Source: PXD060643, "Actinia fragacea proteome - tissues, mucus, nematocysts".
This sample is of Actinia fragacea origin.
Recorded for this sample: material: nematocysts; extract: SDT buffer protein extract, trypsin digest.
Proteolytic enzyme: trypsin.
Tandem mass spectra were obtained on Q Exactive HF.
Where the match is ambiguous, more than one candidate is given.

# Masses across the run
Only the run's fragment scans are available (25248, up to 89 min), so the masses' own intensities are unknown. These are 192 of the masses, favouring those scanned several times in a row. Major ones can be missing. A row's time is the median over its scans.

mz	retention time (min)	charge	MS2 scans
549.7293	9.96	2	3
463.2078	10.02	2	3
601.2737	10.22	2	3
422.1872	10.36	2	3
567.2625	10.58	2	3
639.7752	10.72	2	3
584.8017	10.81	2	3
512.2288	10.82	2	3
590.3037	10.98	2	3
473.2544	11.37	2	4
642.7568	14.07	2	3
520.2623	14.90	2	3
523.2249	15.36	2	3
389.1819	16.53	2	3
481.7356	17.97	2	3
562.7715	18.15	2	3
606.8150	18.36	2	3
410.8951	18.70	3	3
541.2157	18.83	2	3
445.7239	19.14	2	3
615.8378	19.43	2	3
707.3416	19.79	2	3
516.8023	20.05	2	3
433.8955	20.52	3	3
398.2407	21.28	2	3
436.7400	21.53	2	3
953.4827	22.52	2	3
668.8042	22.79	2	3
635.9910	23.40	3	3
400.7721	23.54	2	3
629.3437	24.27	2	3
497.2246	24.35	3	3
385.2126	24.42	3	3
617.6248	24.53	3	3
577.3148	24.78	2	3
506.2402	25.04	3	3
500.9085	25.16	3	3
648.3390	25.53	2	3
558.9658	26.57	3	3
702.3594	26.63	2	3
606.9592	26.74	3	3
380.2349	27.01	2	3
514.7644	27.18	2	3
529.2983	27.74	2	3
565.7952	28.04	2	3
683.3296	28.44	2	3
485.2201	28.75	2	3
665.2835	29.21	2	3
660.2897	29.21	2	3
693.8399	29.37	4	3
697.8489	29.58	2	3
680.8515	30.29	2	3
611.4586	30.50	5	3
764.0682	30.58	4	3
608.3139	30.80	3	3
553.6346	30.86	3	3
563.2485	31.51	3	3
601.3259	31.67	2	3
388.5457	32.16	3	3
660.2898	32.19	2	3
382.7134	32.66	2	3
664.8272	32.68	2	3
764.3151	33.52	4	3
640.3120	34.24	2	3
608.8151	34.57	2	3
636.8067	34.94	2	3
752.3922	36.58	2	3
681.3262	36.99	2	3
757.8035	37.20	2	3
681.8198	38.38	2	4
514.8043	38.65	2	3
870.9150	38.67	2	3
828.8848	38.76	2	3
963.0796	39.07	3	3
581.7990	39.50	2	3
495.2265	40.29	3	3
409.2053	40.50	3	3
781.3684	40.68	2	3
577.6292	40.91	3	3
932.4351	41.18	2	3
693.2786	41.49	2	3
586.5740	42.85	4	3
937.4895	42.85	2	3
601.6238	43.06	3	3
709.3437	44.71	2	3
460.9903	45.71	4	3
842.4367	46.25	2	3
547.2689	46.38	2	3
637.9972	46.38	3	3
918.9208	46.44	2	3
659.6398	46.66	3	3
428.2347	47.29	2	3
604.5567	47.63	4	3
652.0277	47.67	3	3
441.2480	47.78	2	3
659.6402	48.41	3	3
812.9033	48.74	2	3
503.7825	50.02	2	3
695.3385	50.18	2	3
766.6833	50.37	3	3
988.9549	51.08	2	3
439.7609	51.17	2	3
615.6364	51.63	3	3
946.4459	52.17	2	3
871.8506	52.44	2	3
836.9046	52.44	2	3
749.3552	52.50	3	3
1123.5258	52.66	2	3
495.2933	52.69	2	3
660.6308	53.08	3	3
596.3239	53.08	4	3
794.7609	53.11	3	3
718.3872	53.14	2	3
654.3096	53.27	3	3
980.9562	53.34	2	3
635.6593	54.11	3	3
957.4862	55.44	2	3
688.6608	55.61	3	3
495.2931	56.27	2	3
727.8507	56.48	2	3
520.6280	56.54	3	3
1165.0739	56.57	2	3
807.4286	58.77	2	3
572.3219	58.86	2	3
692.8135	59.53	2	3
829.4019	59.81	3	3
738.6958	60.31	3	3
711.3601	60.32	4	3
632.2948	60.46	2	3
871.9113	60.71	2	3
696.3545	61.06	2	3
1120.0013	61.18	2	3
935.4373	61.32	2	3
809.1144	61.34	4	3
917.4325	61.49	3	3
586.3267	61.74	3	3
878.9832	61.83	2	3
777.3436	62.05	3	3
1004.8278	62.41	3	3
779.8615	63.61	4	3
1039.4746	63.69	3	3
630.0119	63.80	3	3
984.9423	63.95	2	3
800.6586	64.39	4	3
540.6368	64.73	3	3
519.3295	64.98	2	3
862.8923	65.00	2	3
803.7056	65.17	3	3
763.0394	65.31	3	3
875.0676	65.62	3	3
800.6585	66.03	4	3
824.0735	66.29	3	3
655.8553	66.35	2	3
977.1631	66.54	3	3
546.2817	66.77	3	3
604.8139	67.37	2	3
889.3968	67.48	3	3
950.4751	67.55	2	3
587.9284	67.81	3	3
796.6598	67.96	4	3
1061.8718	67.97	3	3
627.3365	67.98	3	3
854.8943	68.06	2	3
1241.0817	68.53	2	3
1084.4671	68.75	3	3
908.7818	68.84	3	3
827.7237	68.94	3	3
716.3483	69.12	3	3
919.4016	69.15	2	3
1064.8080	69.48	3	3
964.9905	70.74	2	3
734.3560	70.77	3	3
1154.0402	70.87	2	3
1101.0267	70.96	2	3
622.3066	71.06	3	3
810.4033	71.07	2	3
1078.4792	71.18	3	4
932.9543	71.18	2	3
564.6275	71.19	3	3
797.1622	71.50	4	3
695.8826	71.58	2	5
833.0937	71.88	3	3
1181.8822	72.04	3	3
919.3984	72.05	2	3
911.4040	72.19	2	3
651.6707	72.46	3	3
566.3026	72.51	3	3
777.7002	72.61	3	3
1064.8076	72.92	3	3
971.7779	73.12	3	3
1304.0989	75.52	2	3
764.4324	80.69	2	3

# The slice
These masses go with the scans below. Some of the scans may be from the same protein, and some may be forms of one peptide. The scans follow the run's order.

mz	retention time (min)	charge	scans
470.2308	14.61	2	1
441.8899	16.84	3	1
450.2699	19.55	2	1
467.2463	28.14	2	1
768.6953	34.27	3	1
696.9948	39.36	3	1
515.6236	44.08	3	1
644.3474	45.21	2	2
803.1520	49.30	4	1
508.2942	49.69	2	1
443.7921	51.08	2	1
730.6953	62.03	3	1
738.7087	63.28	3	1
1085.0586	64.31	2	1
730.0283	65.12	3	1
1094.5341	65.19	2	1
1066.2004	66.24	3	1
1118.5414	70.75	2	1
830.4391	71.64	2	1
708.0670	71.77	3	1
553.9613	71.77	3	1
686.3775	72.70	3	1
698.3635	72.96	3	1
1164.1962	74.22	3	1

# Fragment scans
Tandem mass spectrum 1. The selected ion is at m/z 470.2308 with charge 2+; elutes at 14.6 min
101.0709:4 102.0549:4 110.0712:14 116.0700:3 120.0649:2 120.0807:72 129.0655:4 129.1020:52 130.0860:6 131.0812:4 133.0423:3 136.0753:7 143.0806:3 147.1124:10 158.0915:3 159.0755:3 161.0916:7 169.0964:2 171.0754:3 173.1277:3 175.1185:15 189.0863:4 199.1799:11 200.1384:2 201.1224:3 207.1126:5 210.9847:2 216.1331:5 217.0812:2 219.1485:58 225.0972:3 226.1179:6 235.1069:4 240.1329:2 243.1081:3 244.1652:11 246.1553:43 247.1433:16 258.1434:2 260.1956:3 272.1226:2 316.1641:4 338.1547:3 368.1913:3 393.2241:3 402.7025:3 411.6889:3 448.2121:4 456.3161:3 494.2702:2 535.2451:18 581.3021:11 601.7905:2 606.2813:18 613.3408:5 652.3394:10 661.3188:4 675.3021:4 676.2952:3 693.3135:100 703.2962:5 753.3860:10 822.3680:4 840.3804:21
Assigned peaks: 175.12 [y1 +R] | 246.16 [y2 +A] | 448.21 [y4 +SD] | 535.25 [y5 +S] | 606.28 [y6 +A] | 693.31 [y7 +S] | 840.38 [y8 +F] | 247.14 [b2 +VF] | 158.09 [y1-NH3] | 675.30 [y7-H2O] | 338.15 [y7-H2O^2] | 822.37 [y8-H2O] | 411.69 [y8-H2O^2] | 316.16 [b3-H2O] | 676.30 [b7-H2O] | 219.15 [a2] | 131.08 [int. SA-CO] | 159.08 [int. SA] | 207.11 [int. FS-CO] | 235.11 [int. FS] | 120.08 [imm. F]
Best candidate: VFSASSDAR (confidence 99%)

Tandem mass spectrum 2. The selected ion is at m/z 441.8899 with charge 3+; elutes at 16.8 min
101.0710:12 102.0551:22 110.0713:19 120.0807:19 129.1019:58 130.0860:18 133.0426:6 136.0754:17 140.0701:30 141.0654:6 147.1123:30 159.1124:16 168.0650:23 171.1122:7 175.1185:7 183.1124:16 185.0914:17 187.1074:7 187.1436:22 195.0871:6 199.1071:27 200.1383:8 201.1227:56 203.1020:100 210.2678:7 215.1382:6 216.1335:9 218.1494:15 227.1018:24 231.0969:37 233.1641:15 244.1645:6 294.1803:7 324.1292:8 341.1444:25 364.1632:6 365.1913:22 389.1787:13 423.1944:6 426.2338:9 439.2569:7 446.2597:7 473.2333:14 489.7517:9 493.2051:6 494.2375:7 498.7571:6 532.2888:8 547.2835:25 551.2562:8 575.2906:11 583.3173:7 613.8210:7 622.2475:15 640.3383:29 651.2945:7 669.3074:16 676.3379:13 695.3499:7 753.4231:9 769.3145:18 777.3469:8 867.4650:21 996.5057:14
Assigned peaks: 147.11 [y1 +K] | 218.15 [y2 +A] | 159.11 [y3^2 +V] | 446.26 [y4 +E] | 583.32 [y5 +H] | 640.34 [y6 +G] | 753.42 [y7 +I] | 867.47 [y8 +N] | 996.51 [y9 +E] | 498.76 [y9^2] | 547.28 [y10^2 +P] | 365.19 [y10^3] | 231.10 [b2 +TE] | 129.10 [y1-H2O] | 130.09 [y1-NH3] | 200.14 [y2-H2O] | 201.12 [y2-NH3] | 489.75 [y9-H2O^2] | 203.10 [a2] | 324.13 [int. GHE] | 341.14 [int. PEN] | 423.19 [int. GHEV] | 102.06 [imm. E] | 110.07 [imm. H]
Best candidate: TEPENIGHEVAK (confidence 99%)

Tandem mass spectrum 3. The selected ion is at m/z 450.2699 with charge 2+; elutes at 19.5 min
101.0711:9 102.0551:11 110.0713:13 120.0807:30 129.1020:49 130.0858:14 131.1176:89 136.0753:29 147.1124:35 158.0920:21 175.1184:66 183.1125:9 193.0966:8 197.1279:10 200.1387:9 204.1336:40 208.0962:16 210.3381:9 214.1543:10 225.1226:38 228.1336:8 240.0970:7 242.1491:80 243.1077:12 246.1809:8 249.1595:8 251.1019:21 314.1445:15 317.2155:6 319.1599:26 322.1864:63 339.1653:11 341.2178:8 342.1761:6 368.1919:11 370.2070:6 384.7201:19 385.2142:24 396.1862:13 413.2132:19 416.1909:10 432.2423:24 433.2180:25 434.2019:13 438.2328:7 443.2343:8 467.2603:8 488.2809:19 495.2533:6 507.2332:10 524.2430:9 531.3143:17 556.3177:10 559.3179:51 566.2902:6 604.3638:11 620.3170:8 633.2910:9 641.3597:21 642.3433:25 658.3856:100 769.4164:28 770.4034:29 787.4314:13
Assigned peaks: 147.11 [y1 +K] | 246.18 [y2 +V] | 317.22 [y3 +A] | 488.28 [y5 +GN] | 559.32 [y6 +A] | 658.39 [y7 +V] | 242.15 [b2 +LQ] | 341.22 [b3 +V] | 129.10 [y1-H2O] | 130.09 [y1-NH3] | 641.36 [y7-NH3] | 769.42 [y8-NH3] | 385.21 [y8-NH3^2] | 225.12 [b2-NH3] | 566.29 [b6-NH3] | 214.15 [a2] | 228.13 [int. VAG] | 243.11 [int. AGN] | 314.14 [int. AGNA] | 342.18 [int. VAGN] | 101.07 [imm. Q]
Best candidate: LQVAGNAVK (confidence 99%)
Likely co-fragmented peptide: IQQVLDGK (2+, m/z 450.76): 204.13 [y2] | 319.16 [y3] | 370.21 [b3] | 432.24 [y4] | 531.31 [y5] | 787.43 [y7]

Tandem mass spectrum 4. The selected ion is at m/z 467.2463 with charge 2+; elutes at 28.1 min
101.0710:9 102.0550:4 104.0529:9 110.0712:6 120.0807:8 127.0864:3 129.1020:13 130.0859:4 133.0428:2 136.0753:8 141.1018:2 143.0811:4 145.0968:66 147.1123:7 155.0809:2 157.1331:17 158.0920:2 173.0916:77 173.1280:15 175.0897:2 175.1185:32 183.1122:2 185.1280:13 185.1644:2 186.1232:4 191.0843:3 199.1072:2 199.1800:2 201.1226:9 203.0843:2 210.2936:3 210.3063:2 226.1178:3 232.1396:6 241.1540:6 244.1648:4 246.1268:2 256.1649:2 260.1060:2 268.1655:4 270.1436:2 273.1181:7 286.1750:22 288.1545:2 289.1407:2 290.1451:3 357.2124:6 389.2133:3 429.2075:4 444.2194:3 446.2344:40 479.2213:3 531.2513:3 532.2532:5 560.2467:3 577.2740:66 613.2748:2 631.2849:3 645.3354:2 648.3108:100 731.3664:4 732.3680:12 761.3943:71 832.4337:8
Assigned peaks: 175.12 [y1 +R] | 290.15 [y2 +D] | 389.21 [y3 +V] | 446.23 [y4 +G] | 577.27 [y5 +M] | 289.14 [y5^2] | 648.31 [y6 +A] | 761.39 [y7 +L] | 832.43 [y8 +A] | 173.09 [b2 +TA] | 286.18 [b3 +L] | 357.21 [b4 +A] | 158.09 [y1-NH3] | 273.12 [y2-NH3] | 429.21 [y4-NH3] | 560.25 [y5-NH3] | 631.28 [y6-NH3] | 155.08 [b2-H2O] | 268.17 [b3-H2O] | 145.10 [a2] | 157.13 [int. AL-CO] | 175.09 [int. AM-CO] | 185.13 [int. AL] | 203.08 [int. AM] | 256.16 [int. ALA] | 260.11 [int. AMG] | 104.05 [imm. M]
Best candidate: TALAMGVDR (confidence 99%)

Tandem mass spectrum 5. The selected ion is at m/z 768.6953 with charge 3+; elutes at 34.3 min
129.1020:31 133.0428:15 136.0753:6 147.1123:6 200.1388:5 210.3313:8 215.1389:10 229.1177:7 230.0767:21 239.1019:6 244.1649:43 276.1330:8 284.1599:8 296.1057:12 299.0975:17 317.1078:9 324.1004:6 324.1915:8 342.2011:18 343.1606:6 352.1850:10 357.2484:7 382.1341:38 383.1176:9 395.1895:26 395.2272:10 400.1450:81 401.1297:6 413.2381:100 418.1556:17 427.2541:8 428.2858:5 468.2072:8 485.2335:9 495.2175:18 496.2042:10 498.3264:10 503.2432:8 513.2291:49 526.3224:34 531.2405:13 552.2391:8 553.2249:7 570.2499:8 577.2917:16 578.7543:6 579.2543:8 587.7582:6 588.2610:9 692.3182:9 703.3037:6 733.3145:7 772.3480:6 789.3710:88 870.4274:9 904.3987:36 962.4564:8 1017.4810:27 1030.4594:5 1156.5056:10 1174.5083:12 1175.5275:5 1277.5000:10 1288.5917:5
Assigned peaks: 147.11 [y1 +K] | 577.29 [y5] | 692.32 [y6 +D] | 789.37 [y7 +P] | 395.19 [y7^2] | 904.40 [y8 +D] | 1017.48 [y9 +L] | 200.14 [b2 +AK] | 870.43 [b8] | 1030.46 [b9 +C[Carbamidomethyl]] | 1174.51 [b11 +GS] | 587.76 [b11^2] | 129.10 [y1-H2O] | 772.35 [y7-NH3] | 1156.51 [b11-H2O] | 578.75 [b11-H2O^2] | 342.20 [int. LLD] | 343.16 [int. IND] | 418.16 [int. DSSQ] | 485.23 [int. QEIN] | 133.04 [imm. C(cam)] | 579.25 [b11-H2O^2 iso1]
Best candidate: AKQEINDAC[Carbamidomethyl]GSLLDPDSSQQK (confidence 99%)

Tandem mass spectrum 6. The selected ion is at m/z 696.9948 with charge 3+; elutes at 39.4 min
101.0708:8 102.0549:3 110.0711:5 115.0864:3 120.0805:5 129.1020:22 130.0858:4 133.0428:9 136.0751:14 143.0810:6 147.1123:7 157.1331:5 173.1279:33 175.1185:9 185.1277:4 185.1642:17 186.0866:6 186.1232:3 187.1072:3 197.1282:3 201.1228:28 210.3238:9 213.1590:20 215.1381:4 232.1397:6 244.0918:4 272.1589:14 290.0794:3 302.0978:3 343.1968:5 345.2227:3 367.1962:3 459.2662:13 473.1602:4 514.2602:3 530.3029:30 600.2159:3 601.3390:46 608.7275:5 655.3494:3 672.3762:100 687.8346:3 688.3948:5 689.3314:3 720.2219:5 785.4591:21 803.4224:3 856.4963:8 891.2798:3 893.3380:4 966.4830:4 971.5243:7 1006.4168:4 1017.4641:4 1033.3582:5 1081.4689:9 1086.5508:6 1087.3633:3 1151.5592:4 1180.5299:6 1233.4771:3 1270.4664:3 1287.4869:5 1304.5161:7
Assigned peaks: 175.12 [y1 +R] | 232.14 [y2 +G] | 345.22 [y3 +L] | 459.27 [y4 +N] | 530.30 [y5 +A] | 601.34 [y6 +A] | 672.38 [y7 +A] | 785.46 [y8 +I] | 856.50 [y9 +A] | 971.52 [y10 +D] | 1086.55 [y11 +D] | 201.12 [b2 +TV] | 272.16 [b3 +A] | 343.20 [b4 +A] | 514.26 [b6 +GN] | 1233.48 [b12] | 1304.52 [b13 +A] | 655.35 [y7-NH3] | 1287.49 [b13-NH3] | 173.13 [a2] | 115.09 [int. AA-CO] | 143.08 [int. AA] | 157.13 [int. AI-CO] | 185.13 [int. AI] | 186.09 [int. AN] | 244.09 [int. QD] | 302.10 [int. DDA] | 473.16 [int. NQDD] | 101.07 [imm. Q] | 133.04 [imm. C(cam)]
Best candidate: TVAAGNSC[Carbamidomethyl]NQDDAIAAANLGR (confidence 99%)

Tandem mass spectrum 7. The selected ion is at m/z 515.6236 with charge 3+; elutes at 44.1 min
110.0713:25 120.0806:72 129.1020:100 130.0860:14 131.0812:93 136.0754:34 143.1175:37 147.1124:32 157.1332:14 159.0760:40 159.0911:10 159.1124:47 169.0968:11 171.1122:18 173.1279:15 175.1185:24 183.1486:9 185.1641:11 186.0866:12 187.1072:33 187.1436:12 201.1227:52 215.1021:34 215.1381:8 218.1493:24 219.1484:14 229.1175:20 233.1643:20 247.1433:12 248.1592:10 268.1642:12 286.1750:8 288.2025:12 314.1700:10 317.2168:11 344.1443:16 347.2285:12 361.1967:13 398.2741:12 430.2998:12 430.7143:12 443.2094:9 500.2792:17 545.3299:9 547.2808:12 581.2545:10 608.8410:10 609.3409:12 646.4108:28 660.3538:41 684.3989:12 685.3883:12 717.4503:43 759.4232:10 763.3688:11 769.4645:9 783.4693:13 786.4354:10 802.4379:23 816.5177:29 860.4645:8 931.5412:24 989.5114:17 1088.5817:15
Assigned peaks: 147.11 [y1 +K] | 218.15 [y2 +A] | 317.22 [y3 +V] | 159.11 [y3^2] | 430.30 [y4 +L] | 545.33 [y5 +D] | 660.35 [y6 +D] | 759.42 [y7 +V] | 860.46 [y8 +T] | 989.51 [y9 +E] | 1088.58 [y10 +V] | 608.84 [y11^2 +K] | 159.08 [b2 +SA] | 685.39 [b7] | 786.44 [b8 +T] | 129.10 [y1-H2O] | 130.09 [y1-NH3] | 201.12 [y2-NH3] | 131.08 [a2] | 344.14 [int. DDL] | 398.27 [int. GIKV] | 443.21 [int. VDDL] | 609.34 [y11^2 iso1]
Best candidate: SAGIKVETVDDLVAK (confidence 99%)

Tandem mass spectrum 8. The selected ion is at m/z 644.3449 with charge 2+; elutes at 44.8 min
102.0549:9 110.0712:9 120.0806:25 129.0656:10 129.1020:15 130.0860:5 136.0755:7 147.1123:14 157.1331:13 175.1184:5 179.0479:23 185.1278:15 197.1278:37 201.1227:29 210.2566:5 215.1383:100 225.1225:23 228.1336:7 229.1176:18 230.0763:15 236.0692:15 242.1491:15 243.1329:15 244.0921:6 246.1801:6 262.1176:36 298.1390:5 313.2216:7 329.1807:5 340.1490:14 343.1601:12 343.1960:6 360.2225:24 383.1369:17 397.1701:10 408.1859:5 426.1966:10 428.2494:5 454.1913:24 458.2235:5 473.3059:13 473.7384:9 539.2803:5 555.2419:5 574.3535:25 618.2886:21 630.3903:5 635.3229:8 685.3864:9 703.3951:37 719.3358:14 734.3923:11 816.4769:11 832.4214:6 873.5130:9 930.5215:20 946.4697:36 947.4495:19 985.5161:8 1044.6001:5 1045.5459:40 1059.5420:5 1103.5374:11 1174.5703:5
Assigned peaks: 147.11 [y1 +K] | 246.18 [y2 +V] | 360.22 [y3 +N] | 473.31 [y4 +I] | 574.35 [y5 +T] | 703.40 [y6 +E] | 816.48 [y7 +L] | 930.52 [y9 +GG] | 1045.55 [y10 +D] | 243.13 [b2 +EI] | 129.10 [y1-H2O] | 130.09 [y1-NH3] | 343.20 [y3-NH3] | 685.39 [y6-H2O] | 428.25 [y8-H2O^2] | 225.12 [b2-H2O] | 340.15 [b3-H2O] | 397.17 [b4-H2O] | 454.19 [b5-H2O] | 102.05 [a1] | 215.14 [a2] | 228.13 [int. IN] | 230.08 [int. DGG] | 329.18 [int. TIN] | 458.22 [int. ETIN]
Best candidate: EIDGGLETINVK (confidence 99%)
Likely co-fragmented peptide: DLNPDVNAFQR (2+, m/z 644.82): 175.12 [y1] | 229.12 [b2] | 343.16 [b3] | 555.24 [b5] | 635.32 [y5] | 734.39 [y6] | 946.47 [y8]

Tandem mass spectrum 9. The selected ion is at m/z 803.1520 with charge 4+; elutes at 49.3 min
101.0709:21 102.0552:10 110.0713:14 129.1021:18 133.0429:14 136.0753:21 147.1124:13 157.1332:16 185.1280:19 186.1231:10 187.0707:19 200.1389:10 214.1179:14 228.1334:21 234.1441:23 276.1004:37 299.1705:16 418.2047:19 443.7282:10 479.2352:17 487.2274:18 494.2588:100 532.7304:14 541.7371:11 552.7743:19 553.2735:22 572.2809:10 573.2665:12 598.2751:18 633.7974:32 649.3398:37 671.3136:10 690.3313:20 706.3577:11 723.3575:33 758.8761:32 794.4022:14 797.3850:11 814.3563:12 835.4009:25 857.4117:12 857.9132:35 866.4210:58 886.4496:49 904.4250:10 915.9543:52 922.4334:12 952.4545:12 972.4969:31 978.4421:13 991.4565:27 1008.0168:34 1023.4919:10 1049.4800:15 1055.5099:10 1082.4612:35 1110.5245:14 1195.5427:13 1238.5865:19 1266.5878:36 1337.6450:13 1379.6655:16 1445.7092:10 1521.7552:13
Assigned peaks: 147.11 [y1 +K] | 234.14 [y2 +S] | 494.26 [y4 +PY] | 1445.71 [y13] | 723.36 [y13^2] | 758.88 [y14^2 +A] | 866.42 [y16^2 +QS] | 915.95 [y17^2 +V] | 972.50 [y18^2 +L] | 1008.02 [y19^2 +A] | 479.24 [b4] | 649.34 [b6 +GL] | 706.36 [b7 +G] | 835.40 [b8 +E] | 418.20 [b8^2] | 922.43 [b9 +S] | 1082.46 [b10 +C[Carbamidomethyl]] | 541.74 [b10^2] | 1195.54 [b11 +I] | 598.28 [b11^2] | 1266.59 [b12 +A] | 633.80 [b12^2] | 1379.67 [b13 +L] | 690.33 [b13^2] | 129.10 [y1-H2O] | 857.41 [y16-H2O^2] | 857.91 [y16-NH3^2] | 904.43 [b9-H2O] | 532.73 [b10-H2O^2] | 1238.59 [a12] | 157.13 [int. IA-CO] | 185.13 [int. IA] | 186.12 [int. NV-CO] | 187.07 [int. GE] | 200.14 [int. VQ-CO] | 214.12 [int. NV] | 228.13 [int. VQ] | 299.17 [int. QGL] | 101.07 [imm. Q] | 102.06 [imm. E] | 110.07 [imm. H] | 133.04 [imm. C(cam)] | 136.08 [imm. Y]
Best candidate: HNVQGLGESC[Carbamidomethyl]IALVQSAGAVQNRPNDPYSK (confidence 99%)

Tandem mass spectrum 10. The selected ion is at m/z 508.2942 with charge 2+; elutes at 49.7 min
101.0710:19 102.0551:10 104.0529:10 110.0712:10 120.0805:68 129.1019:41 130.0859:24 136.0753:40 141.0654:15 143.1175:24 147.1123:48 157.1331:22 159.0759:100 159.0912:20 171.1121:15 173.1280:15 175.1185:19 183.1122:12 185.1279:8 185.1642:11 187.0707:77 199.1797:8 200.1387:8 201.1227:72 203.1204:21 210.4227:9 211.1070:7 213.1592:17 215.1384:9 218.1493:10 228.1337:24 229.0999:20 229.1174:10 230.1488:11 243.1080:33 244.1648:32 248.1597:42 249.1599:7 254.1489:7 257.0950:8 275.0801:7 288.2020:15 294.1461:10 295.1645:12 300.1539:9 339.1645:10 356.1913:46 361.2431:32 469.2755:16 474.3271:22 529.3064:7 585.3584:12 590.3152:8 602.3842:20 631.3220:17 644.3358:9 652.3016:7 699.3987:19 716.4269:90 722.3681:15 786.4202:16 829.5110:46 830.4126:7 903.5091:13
Assigned peaks: 147.11 [y1 +K] | 248.16 [y2 +T] | 361.24 [y3 +L] | 474.33 [y4 +L] | 602.38 [y5 +Q] | 716.43 [y6 +N] | 829.51 [y7 +L] | 187.07 [b2 +DA] | 300.15 [b3 +L] | 129.10 [y1-H2O] | 130.09 [y1-NH3] | 230.15 [y2-H2O] | 585.36 [y5-NH3] | 699.40 [y6-NH3] | 159.08 [a2] | 356.19 [int. LNQ] | 469.28 [int. LNQL] | 101.07 [imm. Q]
Best candidate: DALNQLLTK (confidence 99%)

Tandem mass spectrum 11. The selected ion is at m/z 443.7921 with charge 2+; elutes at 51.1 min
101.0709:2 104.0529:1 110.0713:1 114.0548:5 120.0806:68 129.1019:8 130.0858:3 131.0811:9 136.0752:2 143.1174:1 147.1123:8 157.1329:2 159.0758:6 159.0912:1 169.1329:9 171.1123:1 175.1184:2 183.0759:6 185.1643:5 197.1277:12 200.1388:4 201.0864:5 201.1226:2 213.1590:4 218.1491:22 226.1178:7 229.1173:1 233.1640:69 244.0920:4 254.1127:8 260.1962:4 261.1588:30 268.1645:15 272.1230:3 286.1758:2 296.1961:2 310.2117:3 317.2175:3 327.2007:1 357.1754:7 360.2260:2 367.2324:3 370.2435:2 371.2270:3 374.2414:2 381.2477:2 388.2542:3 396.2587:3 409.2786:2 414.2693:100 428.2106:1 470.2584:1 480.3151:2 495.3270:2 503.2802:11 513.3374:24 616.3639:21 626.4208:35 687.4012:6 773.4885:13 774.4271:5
Assigned peaks: 147.11 [y1 +K] | 218.15 [y2 +A] | 317.22 [y3 +V] | 414.27 [y4 +P] | 513.34 [y5 +V] | 626.42 [y6 +I] | 773.49 [y7 +F] | 261.16 [b2 +LF] | 374.24 [b3 +I] | 129.10 [y1-H2O] | 130.09 [y1-NH3] | 200.14 [y2-H2O] | 201.12 [y2-NH3] | 396.26 [y4-H2O] | 233.16 [a2] | 143.12 [int. VA-CO] | 169.13 [int. VP-CO] | 171.11 [int. VA] | 185.16 [int. IV-CO] | 197.13 [int. VP] | 213.16 [int. IV] | 268.16 [int. PVA] | 296.20 [int. VPV] | 310.21 [int. IVP] | 360.23 [int. FIV] | 367.23 [int. VPVA] | 409.28 [int. IVPV] | 120.08 [imm. F]
Best candidate: LFIVPVAK (confidence 99%)

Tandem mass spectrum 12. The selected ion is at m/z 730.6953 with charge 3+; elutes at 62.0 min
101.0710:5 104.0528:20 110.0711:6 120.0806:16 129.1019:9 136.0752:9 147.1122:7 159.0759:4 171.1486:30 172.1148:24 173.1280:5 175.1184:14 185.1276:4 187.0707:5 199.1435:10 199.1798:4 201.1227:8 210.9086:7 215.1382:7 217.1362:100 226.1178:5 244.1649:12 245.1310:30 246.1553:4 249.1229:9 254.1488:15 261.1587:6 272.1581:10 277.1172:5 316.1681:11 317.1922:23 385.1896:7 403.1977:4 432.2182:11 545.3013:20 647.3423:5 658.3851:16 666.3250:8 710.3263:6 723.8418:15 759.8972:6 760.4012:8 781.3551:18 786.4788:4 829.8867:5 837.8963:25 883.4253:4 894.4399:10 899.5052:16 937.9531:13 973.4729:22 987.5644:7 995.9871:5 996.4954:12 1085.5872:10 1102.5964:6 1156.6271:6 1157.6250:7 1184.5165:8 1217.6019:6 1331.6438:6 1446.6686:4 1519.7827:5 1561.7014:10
Assigned peaks: 175.12 [y1 +R] | 246.16 [y2 +A] | 317.19 [y3 +A] | 432.22 [y4 +D] | 545.30 [y5 +L] | 658.39 [y6 +L] | 786.48 [y7 +K] | 1217.60 [y11] | 1331.64 [y12 +N] | 666.33 [y12^2] | 1446.67 [y13 +D] | 723.84 [y13^2] | 1561.70 [y14 +D] | 781.36 [y14^2] | 837.90 [y15^2 +L] | 894.44 [y16^2 +L] | 937.95 [y17^2 +S] | 245.13 [b2 +MI] | 316.17 [b3 +A] | 403.20 [b4 +S] | 385.19 [b4-H2O] | 217.14 [a2] | 159.08 [int. AS] | 173.13 [int. SL-CO] | 185.13 [int. IA] | 187.07 [int. DA] | 201.12 [int. SL] | 254.15 [int. IAS-H2O] | 272.16 [int. IAS] | 104.05 [imm. M]
Best candidate: MIASLLDDNDDSNKLLDAAR (confidence 99%)

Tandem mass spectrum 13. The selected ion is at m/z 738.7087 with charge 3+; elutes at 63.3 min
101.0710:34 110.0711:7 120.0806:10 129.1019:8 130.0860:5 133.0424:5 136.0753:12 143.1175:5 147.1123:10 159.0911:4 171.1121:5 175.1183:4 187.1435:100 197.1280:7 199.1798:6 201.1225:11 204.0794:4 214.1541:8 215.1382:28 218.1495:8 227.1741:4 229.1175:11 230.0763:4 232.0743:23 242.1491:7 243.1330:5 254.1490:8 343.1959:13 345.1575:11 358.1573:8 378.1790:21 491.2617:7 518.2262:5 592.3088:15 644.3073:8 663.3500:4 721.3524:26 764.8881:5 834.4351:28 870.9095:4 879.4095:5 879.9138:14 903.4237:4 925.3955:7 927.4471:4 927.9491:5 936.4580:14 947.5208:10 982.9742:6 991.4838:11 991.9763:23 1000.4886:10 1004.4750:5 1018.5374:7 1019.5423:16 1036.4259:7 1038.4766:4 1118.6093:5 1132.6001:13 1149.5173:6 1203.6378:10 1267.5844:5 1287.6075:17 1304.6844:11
Assigned peaks: 147.11 [y1 +K] | 218.15 [y2 +A] | 378.18 [y3 +C[Carbamidomethyl]] | 491.26 [y4 +I] | 592.31 [y5 +T] | 721.35 [y6 +E] | 834.44 [y7 +L] | 947.52 [y8 +I] | 1132.60 [y10 +GQ] | 1203.64 [y11 +A] | 1304.68 [y12 +T] | 764.89 [y14^2 +SH] | 879.91 [y16^2 +DD] | 936.46 [y17^2 +I] | 1000.49 [y18^2 +Q] | 215.14 [b2 +TL] | 343.20 [b3 +Q] | 1267.58 [b12] | 129.10 [y1-H2O] | 130.09 [y1-NH3] | 201.12 [y2-NH3] | 870.91 [y16-H2O^2] | 927.45 [y17-H2O^2] | 927.95 [y17-NH3^2] | 991.48 [y18-H2O^2] | 991.98 [y18-NH3^2] | 197.13 [b2-H2O] | 187.14 [a2] | 199.18 [int. IL-CO] | 204.08 [int. C[Carbamidomethyl]A-CO] | 214.15 [int. LQ-CO] | 227.17 [int. IL] | 229.12 [int. ID] | 232.07 [int. C[Carbamidomethyl]A] | 242.15 [int. LQ] | 243.13 [int. LE] | 345.16 [int. IC[Carbamidomethyl]A] | 101.07 [imm. Q] | 110.07 [imm. H] | 133.04 [imm. C(cam)]
Best candidate: TLQIDDSHTAGQILETIC[Carbamidomethyl]AK (confidence 99%)

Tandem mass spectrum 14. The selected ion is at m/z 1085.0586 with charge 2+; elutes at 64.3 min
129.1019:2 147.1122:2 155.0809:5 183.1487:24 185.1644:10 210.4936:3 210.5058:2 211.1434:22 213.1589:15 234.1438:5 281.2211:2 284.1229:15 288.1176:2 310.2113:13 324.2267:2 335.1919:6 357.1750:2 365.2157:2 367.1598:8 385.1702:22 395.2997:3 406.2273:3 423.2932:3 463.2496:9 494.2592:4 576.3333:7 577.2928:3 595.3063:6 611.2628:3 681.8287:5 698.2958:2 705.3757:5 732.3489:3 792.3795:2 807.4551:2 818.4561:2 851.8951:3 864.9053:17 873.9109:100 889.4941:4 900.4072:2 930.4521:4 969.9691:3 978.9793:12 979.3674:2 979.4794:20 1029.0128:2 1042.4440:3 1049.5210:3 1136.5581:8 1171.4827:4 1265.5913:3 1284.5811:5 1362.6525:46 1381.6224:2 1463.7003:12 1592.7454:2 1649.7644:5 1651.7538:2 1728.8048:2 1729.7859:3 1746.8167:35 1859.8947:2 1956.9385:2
Assigned peaks: 147.11 [y1 +K] | 234.14 [y2 +S] | 335.19 [y3 +T] | 406.23 [y4 +A] | 463.25 [y5 +G] | 576.33 [y6 +L] | 705.38 [y7 +E] | 818.46 [y8 +L] | 889.49 [y9 +A] | 1049.52 [y10 +C[Carbamidomethyl]] | 1136.56 [y11 +S] | 1265.59 [y12 +E] | 1362.65 [y13 +P] | 681.83 [y13^2] | 1463.70 [y14 +T] | 732.35 [y14^2] | 1592.75 [y15 +E] | 1649.76 [y16 +G] | 1746.82 [y17 +P] | 873.91 [y17^2] | 1859.89 [y18 +L] | 930.45 [y18^2] | 1956.94 [y19 +P] | 978.98 [y19^2] | 213.16 [b2 +LV] | 310.21 [b3 +P] | 423.29 [b4 +L] | 807.46 [b8] | 129.10 [y1-H2O] | 1728.80 [y17-H2O] | 1729.79 [y17-NH3] | 864.91 [y17-H2O^2] | 969.97 [y19-H2O^2] | 185.16 [a2] | 395.30 [a4] | 155.08 [int. PG] | 183.15 [int. PL-CO] | 211.14 [int. PL] | 284.12 [int. PGE] | 288.12 [int. GET] | 365.22 [int. PLPG] | 385.17 [int. PGET] | 494.26 [int. PLPGE] | 595.31 [int. PLPGET] | 611.26 [int. PGETPE] | 979.48 [y19^2 iso1]
Best candidate: LVPLPGETPESC[Carbamidomethyl]ALELGATSK (confidence 99%)

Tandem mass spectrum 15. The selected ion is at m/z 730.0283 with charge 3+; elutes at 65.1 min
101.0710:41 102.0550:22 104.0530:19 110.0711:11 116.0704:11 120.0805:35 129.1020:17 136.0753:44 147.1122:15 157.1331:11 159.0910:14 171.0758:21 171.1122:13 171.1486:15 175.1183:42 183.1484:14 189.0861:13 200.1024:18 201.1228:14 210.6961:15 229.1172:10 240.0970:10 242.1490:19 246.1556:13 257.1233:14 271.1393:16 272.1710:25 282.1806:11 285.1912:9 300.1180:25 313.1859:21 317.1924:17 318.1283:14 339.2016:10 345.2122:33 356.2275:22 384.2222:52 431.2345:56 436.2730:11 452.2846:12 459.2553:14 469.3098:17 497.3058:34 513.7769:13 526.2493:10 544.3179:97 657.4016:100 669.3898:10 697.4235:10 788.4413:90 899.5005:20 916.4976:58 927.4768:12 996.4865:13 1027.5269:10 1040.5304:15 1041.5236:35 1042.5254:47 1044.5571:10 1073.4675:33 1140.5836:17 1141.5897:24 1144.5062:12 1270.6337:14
Assigned peaks: 175.12 [y1 +R] | 246.16 [y2 +A] | 317.19 [y3 +A] | 431.23 [y4 +N] | 544.32 [y5 +L] | 657.40 [y6 +L] | 788.44 [y7 +M] | 916.50 [y8 +Q] | 1044.56 [y9 +Q] | 171.11 [b2 +LG] | 242.15 [b3 +A] | 313.19 [b4 +A] | 384.22 [b5 +A] | 497.31 [b6 +L] | 1073.47 [b12] | 1144.51 [b13 +A] | 1027.53 [y9-NH3] | 285.19 [a4] | 356.23 [a5] | 469.31 [a6] | 200.10 [int. AQ] | 257.12 [int. QQ] | 271.14 [int. GAAA] | 101.07 [imm. Q] | 104.05 [imm. M]
Best candidate: LGAAALGSDDSDAQQMLLNAAR (confidence 99%)

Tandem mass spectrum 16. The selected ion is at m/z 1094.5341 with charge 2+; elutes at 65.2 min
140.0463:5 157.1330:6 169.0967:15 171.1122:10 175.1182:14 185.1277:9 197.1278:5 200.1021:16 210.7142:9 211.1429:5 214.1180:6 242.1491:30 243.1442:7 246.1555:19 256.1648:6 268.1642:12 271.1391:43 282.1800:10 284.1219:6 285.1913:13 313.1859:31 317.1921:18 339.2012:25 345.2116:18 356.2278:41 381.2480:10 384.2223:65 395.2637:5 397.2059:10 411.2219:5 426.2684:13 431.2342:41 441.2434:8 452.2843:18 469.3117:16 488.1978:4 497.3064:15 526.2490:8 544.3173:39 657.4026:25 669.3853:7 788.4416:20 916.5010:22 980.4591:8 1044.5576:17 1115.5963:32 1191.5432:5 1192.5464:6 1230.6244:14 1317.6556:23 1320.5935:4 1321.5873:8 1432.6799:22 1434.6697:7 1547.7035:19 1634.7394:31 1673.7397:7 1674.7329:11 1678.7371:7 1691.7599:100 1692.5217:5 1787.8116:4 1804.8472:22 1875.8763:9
Same neutral mass as scan 15, in a different charge state and at about the same time. Recurring here: that scan's y2, y3, y4, y5, y6, y7, y8 and y9.
Assigned peaks: 175.12 [y1 +R] | 246.16 [y2 +A] | 317.19 [y3 +A] | 431.23 [y4 +N] | 544.32 [y5 +L] | 657.40 [y6 +L] | 788.44 [y7 +M] | 916.50 [y8 +Q] | 1044.56 [y9 +Q] | 1115.60 [y10 +A] | 1230.62 [y11 +D] | 1317.66 [y12 +S] | 1432.68 [y13 +D] | 1547.70 [y14 +D] | 1634.74 [y15 +S] | 1691.76 [y16 +G] | 1804.85 [y17 +L] | 1875.88 [y18 +A] | 171.11 [b2 +LG] | 242.15 [b3 +A] | 313.19 [b4 +A] | 384.22 [b5 +A] | 497.31 [b6 +L] | 1673.74 [y16-H2O] | 1674.73 [y16-NH3] | 1787.81 [y17-NH3] | 285.19 [a4] | 356.23 [a5] | 469.31 [a6] | 157.13 [int. AL-CO] | 185.13 [int. AL] | 200.10 [int. AQ] | 214.12 [int. AAA] | 256.16 [int. AAL] | 271.14 [int. GAAA]
Best candidate: LGAAALGSDDSDAQQMLLNAAR (confidence 99%)

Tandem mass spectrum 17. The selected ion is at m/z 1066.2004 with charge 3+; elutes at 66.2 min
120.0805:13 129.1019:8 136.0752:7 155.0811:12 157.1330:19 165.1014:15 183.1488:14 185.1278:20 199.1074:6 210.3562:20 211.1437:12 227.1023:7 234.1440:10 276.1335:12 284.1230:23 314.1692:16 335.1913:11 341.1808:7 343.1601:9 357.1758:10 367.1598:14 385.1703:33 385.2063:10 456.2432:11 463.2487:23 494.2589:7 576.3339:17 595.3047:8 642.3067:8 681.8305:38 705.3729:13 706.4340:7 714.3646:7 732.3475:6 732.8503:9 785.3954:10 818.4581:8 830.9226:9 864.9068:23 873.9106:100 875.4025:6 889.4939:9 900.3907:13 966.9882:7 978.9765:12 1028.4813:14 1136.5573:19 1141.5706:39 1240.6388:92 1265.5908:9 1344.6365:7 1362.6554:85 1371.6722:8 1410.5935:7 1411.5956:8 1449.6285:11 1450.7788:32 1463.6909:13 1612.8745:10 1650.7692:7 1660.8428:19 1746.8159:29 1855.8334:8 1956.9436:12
Compared with scan 14, the neutral mass is about 1027.48 Da heavier. The peaks in common include scan 14's y13, y13^2, y14, y14^2, y17, y17^2, y19 and y19^2. Moved by the same mass: scan 14's b2 to 1240.64 (b12 here), b4 to 1450.78 (b14 here).
Assigned peaks: 234.14 [y2 +SK] | 335.19 [y3 +T] | 463.25 [y5 +GA] | 576.33 [y6 +L] | 705.37 [y7 +E] | 818.46 [y8 +L] | 889.49 [y9 +A] | 1136.56 [y11 +SC[Carbamidomethyl]] | 1265.59 [y12 +E] | 1362.66 [y13 +P] | 681.83 [y13^2] | 1463.69 [y14 +T] | 732.35 [y14^2] | 1746.82 [y17 +PGE] | 873.91 [y17^2] | 1956.94 [y19 +PL] | 978.98 [y19^2] | 185.13 [b2 +AI] | 314.17 [b3 +E] | 385.21 [b4 +A] | 456.24 [b5 +A] | 642.31 [b7 +AD] | 900.39 [b9 +EE] | 1028.48 [b10 +K] | 1141.57 [b11 +L] | 1240.64 [b12 +V] | 1450.78 [b14 +PL] | 129.10 [y1-H2O] | 1344.64 [y13-H2O] | 864.91 [y17-H2O^2] | 157.13 [a2] | 155.08 [int. PG] | 183.15 [int. PL-CO] | 199.11 [int. TP] | 211.14 [int. PL] | 227.10 [int. PE] | 284.12 [int. PGE] | 343.16 [int. EAAA] | 385.17 [int. PGET] | 494.26 [int. PLPGE] | 595.30 [int. PLPGET] | 732.85 [y14^2 iso1]
Best candidate: AIEAAADEEKLVPLPGETPESC[Carbamidomethyl]ALELGATSK (confidence 99%)

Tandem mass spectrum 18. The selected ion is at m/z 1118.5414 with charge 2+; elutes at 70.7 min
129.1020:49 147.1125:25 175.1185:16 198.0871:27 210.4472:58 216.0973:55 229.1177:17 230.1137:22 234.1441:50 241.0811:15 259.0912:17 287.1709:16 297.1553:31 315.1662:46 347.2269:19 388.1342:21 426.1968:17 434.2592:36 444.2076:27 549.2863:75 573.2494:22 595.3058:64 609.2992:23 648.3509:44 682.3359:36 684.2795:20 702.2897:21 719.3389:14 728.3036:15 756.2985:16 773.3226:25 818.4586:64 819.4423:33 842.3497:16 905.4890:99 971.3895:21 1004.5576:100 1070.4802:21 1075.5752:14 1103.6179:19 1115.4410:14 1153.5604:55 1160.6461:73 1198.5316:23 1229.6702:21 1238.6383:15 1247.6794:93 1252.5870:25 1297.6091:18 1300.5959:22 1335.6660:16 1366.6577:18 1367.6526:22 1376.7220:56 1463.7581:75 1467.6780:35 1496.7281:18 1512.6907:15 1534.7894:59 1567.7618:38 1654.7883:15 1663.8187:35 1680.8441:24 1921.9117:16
Assigned peaks: 147.11 [y1 +K] | 234.14 [y2 +S] | 347.23 [y3 +I] | 434.26 [y4 +S] | 549.29 [y5 +D] | 648.35 [y6 +V] | 818.46 [y8 +GL] | 905.49 [y9 +S] | 1004.56 [y10 +V] | 1103.62 [y11 +V] | 1160.65 [y12 +G] | 1247.68 [y13 +S] | 1376.72 [y14 +E] | 1463.76 [y15 +S] | 1534.79 [y16 +A] | 1663.82 [y17 +E] | 1921.91 [y19 +EE] | 216.10 [b2 +NT] | 315.17 [b3 +V] | 444.21 [b4 +E] | 573.25 [b5 +E] | 702.29 [b6 +E] | 773.32 [b7 +A] | 129.10 [y1-H2O] | 1229.67 [y13-H2O] | 198.09 [b2-H2O] | 297.16 [b3-H2O] | 426.20 [b4-H2O] | 684.28 [b6-H2O] | 756.30 [b7-NH3] | 842.35 [b8-H2O] | 971.39 [b9-H2O] | 1115.44 [b11-H2O] | 287.17 [a3] | 229.12 [int. VE] | 241.08 [int. EE-H2O] | 259.09 [int. EE] | 388.13 [int. EEE]
Best candidate: NTVEEEASESGVVSGLVDSISK (confidence 99%)

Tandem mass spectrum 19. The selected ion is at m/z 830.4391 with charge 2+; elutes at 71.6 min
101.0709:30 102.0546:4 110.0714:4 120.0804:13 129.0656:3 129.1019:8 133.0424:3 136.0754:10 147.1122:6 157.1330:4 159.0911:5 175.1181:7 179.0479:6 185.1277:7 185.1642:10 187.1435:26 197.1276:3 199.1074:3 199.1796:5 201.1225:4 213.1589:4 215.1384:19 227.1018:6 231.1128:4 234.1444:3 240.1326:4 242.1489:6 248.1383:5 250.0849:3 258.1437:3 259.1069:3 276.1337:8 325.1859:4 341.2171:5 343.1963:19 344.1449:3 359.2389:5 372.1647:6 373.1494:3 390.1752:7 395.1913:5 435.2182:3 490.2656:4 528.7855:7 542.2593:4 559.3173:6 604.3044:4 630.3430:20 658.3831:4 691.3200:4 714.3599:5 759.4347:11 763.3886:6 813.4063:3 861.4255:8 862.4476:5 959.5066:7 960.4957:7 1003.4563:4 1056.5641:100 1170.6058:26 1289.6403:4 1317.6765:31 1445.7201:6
Assigned peaks: 175.12 [y1 +R] | 359.24 [y3 +AL] | 559.32 [y5 +AE] | 658.38 [y6 +V] | 759.43 [y7 +T] | 959.51 [y9 +EA] | 1056.56 [y10 +P] | 528.79 [y10^2] | 1170.61 [y11 +N] | 1317.68 [y12 +F] | 1445.72 [y13 +Q] | 215.14 [b2 +TL] | 343.20 [b3 +Q] | 490.27 [b4 +F] | 604.30 [b5 +N] | 714.36 [y13-H2O^2] | 197.13 [b2-H2O] | 325.19 [b3-H2O] | 187.14 [a2] | 157.13 [int. AL-CO] | 185.13 [int. AL] | 199.11 [int. PE-CO] | 201.12 [int. TV] | 227.10 [int. PE] | 242.15 [int. LQ] | 248.14 [int. QF-CO] | 276.13 [int. QF] | 390.18 [int. QFN] | 101.07 [imm. Q] | 102.05 [imm. E] | 120.08 [imm. F]
Best candidate: TLQFNPEATVAEALR (confidence 99%)

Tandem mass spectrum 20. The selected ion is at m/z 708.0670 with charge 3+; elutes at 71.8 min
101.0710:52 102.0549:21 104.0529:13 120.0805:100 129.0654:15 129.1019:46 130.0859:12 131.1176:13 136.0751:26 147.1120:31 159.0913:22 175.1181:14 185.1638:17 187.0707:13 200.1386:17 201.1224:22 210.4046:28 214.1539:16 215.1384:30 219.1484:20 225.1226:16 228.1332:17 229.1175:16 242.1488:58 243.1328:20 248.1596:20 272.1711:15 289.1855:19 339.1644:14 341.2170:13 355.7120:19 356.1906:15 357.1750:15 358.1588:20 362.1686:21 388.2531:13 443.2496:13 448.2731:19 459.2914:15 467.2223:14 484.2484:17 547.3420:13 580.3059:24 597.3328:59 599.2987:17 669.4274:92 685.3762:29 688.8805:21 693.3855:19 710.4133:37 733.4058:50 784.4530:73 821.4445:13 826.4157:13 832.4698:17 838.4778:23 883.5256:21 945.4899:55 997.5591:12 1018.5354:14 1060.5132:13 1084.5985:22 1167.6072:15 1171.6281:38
Assigned peaks: 147.11 [y1 +K] | 289.19 [y3 +AA] | 388.25 [y4 +V] | 459.29 [y5 +A] | 669.43 [y7 +PL] | 784.45 [y8 +D] | 883.53 [y9 +V] | 997.56 [y10 +N] | 1084.60 [y11 +S] | 1171.63 [y12 +S] | 242.15 [b2 +LQ] | 484.25 [b4 +QN] | 597.33 [b5 +L] | 710.41 [b6 +I] | 838.48 [b7 +Q] | 129.10 [y1-H2O] | 130.09 [y1-NH3] | 200.14 [y2-H2O] | 201.12 [y2-NH3] | 225.12 [b2-NH3] | 467.22 [b4-NH3] | 580.31 [b5-NH3] | 693.39 [b6-NH3] | 821.44 [b7-NH3] | 214.15 [a2] | 228.13 [int. NL] | 341.22 [int. NLI] | 356.19 [int. QNL] | 101.07 [imm. Q]
Best candidate: LQQNLIQISSNVDPLAVAAK (confidence 98%)

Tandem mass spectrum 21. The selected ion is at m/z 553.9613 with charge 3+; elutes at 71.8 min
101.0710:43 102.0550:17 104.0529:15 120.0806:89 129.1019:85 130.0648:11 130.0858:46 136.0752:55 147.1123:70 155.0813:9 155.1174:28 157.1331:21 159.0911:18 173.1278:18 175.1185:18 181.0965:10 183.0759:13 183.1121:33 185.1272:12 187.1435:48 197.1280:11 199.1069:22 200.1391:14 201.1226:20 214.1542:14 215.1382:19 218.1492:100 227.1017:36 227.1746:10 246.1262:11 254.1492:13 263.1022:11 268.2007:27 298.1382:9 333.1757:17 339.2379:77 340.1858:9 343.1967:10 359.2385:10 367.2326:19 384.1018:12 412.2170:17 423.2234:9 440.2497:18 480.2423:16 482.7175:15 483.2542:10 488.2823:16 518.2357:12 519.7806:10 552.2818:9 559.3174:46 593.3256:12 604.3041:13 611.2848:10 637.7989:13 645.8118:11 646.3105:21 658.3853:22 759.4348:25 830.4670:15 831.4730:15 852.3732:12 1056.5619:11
Same neutral mass as scan 19, in a different charge state and at about the same time. Recurring here: that scan's b3, b5, y1, y3, y5, y6, y7 and y10.
Assigned peaks: 175.12 [y1 +R] | 359.24 [y3 +AL] | 488.28 [y4 +E] | 559.32 [y5 +A] | 658.39 [y6 +V] | 759.43 [y7 +T] | 830.47 [y8 +A] | 1056.56 [y10 +PE] | 215.14 [b2 +TL] | 343.20 [b3 +Q] | 604.30 [b5 +FN] | 519.78 [y10-H2O^2] | 197.13 [b2-H2O] | 187.14 [a2] | 298.14 [int. PEA] | 101.07 [imm. Q] | 102.06 [imm. E] | 120.08 [imm. F] | 831.47 [y8 iso1]
Best candidate: TLQFNPEATVAEALR (confidence 99%)

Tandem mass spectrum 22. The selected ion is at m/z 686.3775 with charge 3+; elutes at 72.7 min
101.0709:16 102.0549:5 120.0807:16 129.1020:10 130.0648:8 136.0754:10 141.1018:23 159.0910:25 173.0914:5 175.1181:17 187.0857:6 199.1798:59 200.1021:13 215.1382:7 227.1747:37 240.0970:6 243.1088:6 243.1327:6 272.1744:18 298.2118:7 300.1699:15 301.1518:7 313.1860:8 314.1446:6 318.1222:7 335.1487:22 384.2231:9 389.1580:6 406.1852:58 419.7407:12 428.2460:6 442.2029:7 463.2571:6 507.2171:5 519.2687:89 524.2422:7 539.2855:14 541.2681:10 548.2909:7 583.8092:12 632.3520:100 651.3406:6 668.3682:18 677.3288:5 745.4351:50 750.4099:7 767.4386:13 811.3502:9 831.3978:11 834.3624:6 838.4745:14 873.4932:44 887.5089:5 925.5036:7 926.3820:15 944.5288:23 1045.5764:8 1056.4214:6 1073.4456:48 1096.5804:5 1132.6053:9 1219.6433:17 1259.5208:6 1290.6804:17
Assigned peaks: 175.12 [y1 +R] | 335.15 [y2 +C[Carbamidomethyl]] | 406.19 [y3 +A] | 519.27 [y4 +L] | 632.35 [y5 +L] | 745.44 [y6 +L] | 873.49 [y7 +Q] | 944.53 [y8 +A] | 1045.58 [y9 +T] | 1132.61 [y10 +S] | 1219.64 [y11 +S] | 1290.68 [y12 +A] | 227.17 [b2 +LI] | 298.21 [b3 +A] | 668.37 [b7] | 767.44 [b8 +V] | 838.47 [b9 +A] | 925.50 [b10 +S] | 318.12 [y2-NH3] | 389.16 [y3-NH3] | 651.34 [b7-NH3] | 750.41 [b8-NH3] | 199.18 [a2] | 173.09 [int. TA] | 200.10 [int. AQ] | 243.11 [int. NQ] | 301.15 [int. TAQ] | 313.19 [int. AQL] | 314.14 [int. ANQ] | 101.07 [imm. Q]
Best candidate: LIAGANQVASSTAQLLLAC[Carbamidomethyl]R (confidence 99%)

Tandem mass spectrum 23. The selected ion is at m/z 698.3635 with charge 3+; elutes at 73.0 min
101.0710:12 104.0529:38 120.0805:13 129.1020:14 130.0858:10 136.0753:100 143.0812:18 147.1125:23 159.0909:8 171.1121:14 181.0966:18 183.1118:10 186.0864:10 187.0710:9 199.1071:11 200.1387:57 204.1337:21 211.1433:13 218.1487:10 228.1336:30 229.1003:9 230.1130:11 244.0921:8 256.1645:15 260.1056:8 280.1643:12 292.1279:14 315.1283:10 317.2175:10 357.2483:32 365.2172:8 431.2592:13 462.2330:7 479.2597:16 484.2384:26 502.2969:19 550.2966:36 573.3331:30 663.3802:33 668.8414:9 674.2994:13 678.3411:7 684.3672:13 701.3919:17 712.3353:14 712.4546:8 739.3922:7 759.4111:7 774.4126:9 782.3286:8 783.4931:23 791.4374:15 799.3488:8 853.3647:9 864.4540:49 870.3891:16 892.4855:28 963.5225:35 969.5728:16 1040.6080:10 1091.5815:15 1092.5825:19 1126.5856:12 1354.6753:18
Assigned peaks: 147.11 [y1 +K] | 218.15 [y2 +A] | 365.22 [y3 +F] | 183.11 [y3^2] | 479.26 [y4 +N] | 550.30 [y5 +A] | 663.38 [y6 +L] | 791.44 [y7 +Q] | 892.49 [y8 +T] | 963.52 [y9 +A] | 1126.59 [y10 +Y] | 1354.68 [y12 +PM] | 143.08 [b2 +AA] | 256.16 [b3 +L] | 739.39 [b8] | 129.10 [y1-H2O] | 130.09 [y1-NH3] | 200.14 [y2-H2O] | 462.23 [y4-NH3] | 774.41 [y7-NH3] | 668.84 [y12-H2O^2] | 171.11 [int. PT-CO] | 181.10 [int. PT-H2O] | 186.09 [int. AN] | 187.07 [int. GE] | 199.11 [int. PT] | 211.14 [int. LP] | 229.10 [int. PM] | 230.11 [int. TQ] | 484.24 [int. PTVGE] | 101.07 [imm. Q] | 104.05 [imm. M] | 120.08 [imm. F] | 136.08 [imm. Y]
Best candidate: AALPTVGEPMYATQLANFAK (confidence 99%)
Likely co-fragmented peptide: NINADEAAAMGAVYQAANLGK (3+, m/z 698.01): 204.13 [y2] | 228.13 [b2] | 317.22 [y3] | 431.26 [y4] | 502.30 [y5] | 573.33 [y6] | 701.39 [y7] | 864.45 [y8] | 870.39 [b9] | 1091.58 [y11]

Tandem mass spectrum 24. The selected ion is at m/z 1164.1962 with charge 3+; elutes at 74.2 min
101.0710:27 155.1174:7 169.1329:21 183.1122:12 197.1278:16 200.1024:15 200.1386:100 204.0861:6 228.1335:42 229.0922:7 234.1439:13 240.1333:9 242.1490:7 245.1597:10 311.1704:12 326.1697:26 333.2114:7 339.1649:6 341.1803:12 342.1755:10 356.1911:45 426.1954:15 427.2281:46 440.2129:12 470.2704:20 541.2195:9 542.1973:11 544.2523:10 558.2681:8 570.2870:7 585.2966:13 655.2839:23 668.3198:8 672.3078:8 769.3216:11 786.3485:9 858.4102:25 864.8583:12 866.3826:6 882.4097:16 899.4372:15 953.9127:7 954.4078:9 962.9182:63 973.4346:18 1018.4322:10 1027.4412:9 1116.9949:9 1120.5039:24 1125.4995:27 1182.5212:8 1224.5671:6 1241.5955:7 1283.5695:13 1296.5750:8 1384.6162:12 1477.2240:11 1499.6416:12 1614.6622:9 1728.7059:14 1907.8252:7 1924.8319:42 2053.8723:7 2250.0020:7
Assigned peaks: 234.14 [y2 +SK] | 333.21 [y3 +V] | 470.27 [y4 +H] | 585.30 [y5 +D] | 858.41 [y7 +C[Carbamidomethyl]L] | 973.43 [y8 +D] | 1120.50 [y9 +F] | 1283.57 [y10 +Y] | 1384.62 [y11 +T] | 1499.64 [y12 +D] | 1614.66 [y13 +D] | 1728.71 [y14 +N] | 864.86 [y14^2] | 1924.83 [y16 +PV] | 962.92 [y16^2] | 2053.87 [y17 +E] | 1027.44 [y17^2] | 2250.00 [y19 +PV] | 1125.50 [y19^2] | 1182.52 [y20^2 +N] | 1296.58 [y22^2 +LD] | 228.13 [b2 +NI] | 356.19 [b3 +Q] | 427.23 [b4 +A] | 558.27 [b5 +M] | 672.31 [b6 +N] | 786.35 [b7 +N] | 899.44 [b8 +I] | 1241.60 [b11 +LDN] | 341.18 [y6-NH3^2] | 953.91 [y16-H2O^2] | 954.41 [y16-NH3^2] | 1018.43 [y17-H2O^2] | 1116.99 [y19-NH3^2] | 339.16 [b3-NH3] | 655.28 [b6-NH3] | 769.32 [b7-NH3] | 882.41 [b8-NH3] | 1224.57 [b11-NH3] | 200.14 [a2] | 169.13 [int. PV-CO] | 197.13 [int. PV] | 200.10 [int. QA] | 229.09 [int. NN] | 242.15 [int. IQ] | 311.17 [int. NPV] | 326.17 [int. PVE] | 342.18 [int. NNI] | 426.20 [int. DNPV] | 440.21 [int. LDNP] | 541.22 [int. PVNDD] | 101.07 [imm. Q]
Best candidate: NIQAMNNILDNPVEPVNDDTYFDC[Carbamidomethyl]LDHVSK (confidence 99%)

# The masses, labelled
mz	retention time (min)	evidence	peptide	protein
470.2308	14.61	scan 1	VFSASSDAR	Talin-2-like (A0A6P8IU60)
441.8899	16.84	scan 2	TEPENIGHEVAK	Talin-2-like (A0A6P8IU60)
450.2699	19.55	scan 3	LQVAGNAVK	Talin-2-like (A0A6P8IU60)
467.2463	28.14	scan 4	TALAMGVDR	Electron transfer flavoprotein subunit beta (A0A6P8HRF6)
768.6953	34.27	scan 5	AKQEINDAC[Carbamidomethyl]GSLLDPDSSQQK	Talin-2-like (A0A6P8IU60)
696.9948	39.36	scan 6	TVAAGNSC[Carbamidomethyl]NQDDAIAAANLGR	Talin-2-like (A0A6P8IU60)
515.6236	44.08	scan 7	SAGIKVETVDDLVAK	Electron transfer flavoprotein subunit beta (A0A6P8HRF6)
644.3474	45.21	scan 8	EIDGGLETINVK	Electron transfer flavoprotein subunit beta (A0A6P8HRF6)
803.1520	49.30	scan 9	HNVQGLGESC[Carbamidomethyl]IALVQSAGAVQNRPNDPYSK	Talin-2-like (A0A6P8IU60)
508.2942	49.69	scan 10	DALNQLLTK	Talin-2-like (A0A6P8IU60)
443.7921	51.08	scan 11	LFIVPVAK	Talin-2-like (A0A6P8IU60)
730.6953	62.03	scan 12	MIASLLDDNDDSNKLLDAAR	Talin-2-like (A0A6P8IU60)
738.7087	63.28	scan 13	TLQIDDSHTAGQILETIC[Carbamidomethyl]AK	Talin-2-like (A0A6P8IU60)
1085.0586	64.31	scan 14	LVPLPGETPESC[Carbamidomethyl]ALELGATSK	Talin-2-like (A0A6P8IU60)
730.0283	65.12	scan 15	LGAAALGSDDSDAQQMLLNAAR	Talin-2-like (A0A6P8IU60)
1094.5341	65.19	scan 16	LGAAALGSDDSDAQQMLLNAAR	Talin-2-like (A0A6P8IU60)
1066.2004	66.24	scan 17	AIEAAADEEKLVPLPGETPESC[Carbamidomethyl]ALELGATSK	Talin-2-like (A0A6P8IU60)
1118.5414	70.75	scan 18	NTVEEEASESGVVSGLVDSISK	Talin-2-like (A0A6P8IU60)
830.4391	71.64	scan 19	TLQFNPEATVAEALR	Talin-2-like (A0A6P8IU60)
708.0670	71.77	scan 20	LQQNLIQISSNVDPLAVAAK	Talin-2-like (A0A6P8IU60)
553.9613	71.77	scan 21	TLQFNPEATVAEALR	Talin-2-like (A0A6P8IU60)
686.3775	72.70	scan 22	LIAGANQVASSTAQLLLAC[Carbamidomethyl]R	Talin-2-like (A0A6P8IU60)
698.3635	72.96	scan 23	AALPTVGEPMYATQLANFAK	Talin-2-like (A0A6P8IU60)
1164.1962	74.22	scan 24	NIQAMNNILDNPVEPVNDDTYFDC[Carbamidomethyl]LDHVSK	Talin-2-like (A0A6P8IU60)

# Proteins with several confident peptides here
- Scans 1, 2, 3, 5, 6, 9, 10, 11, 12, 13, 14, 15, 16, 17, 18, 19, 20, 21, 22, 23 and 24: 19 peptides of Talin-2-like (LOC116304195, A0A6P8IU60, Actinia tenebrosa). These scans cover residues 17-31, 100-119, 613-632, 798-806, 1013-1020, 1027-1046, 1087-1117, 1390-1419, 1491-1511, 1723-1754, 1832-1853, 1945-1974, 2092-2113, 2217-2237, 2403-2411, 2451-2470 and 2483-2491 of its 2562 residues.
- Scans 4, 7 and 8: 3 peptides of Electron transfer flavoprotein subunit beta (LOC116292106, A0A6P8HRF6, Actinia tenebrosa). These scans cover residues 77-85, 165-176 and 234-248 of its 256 residues.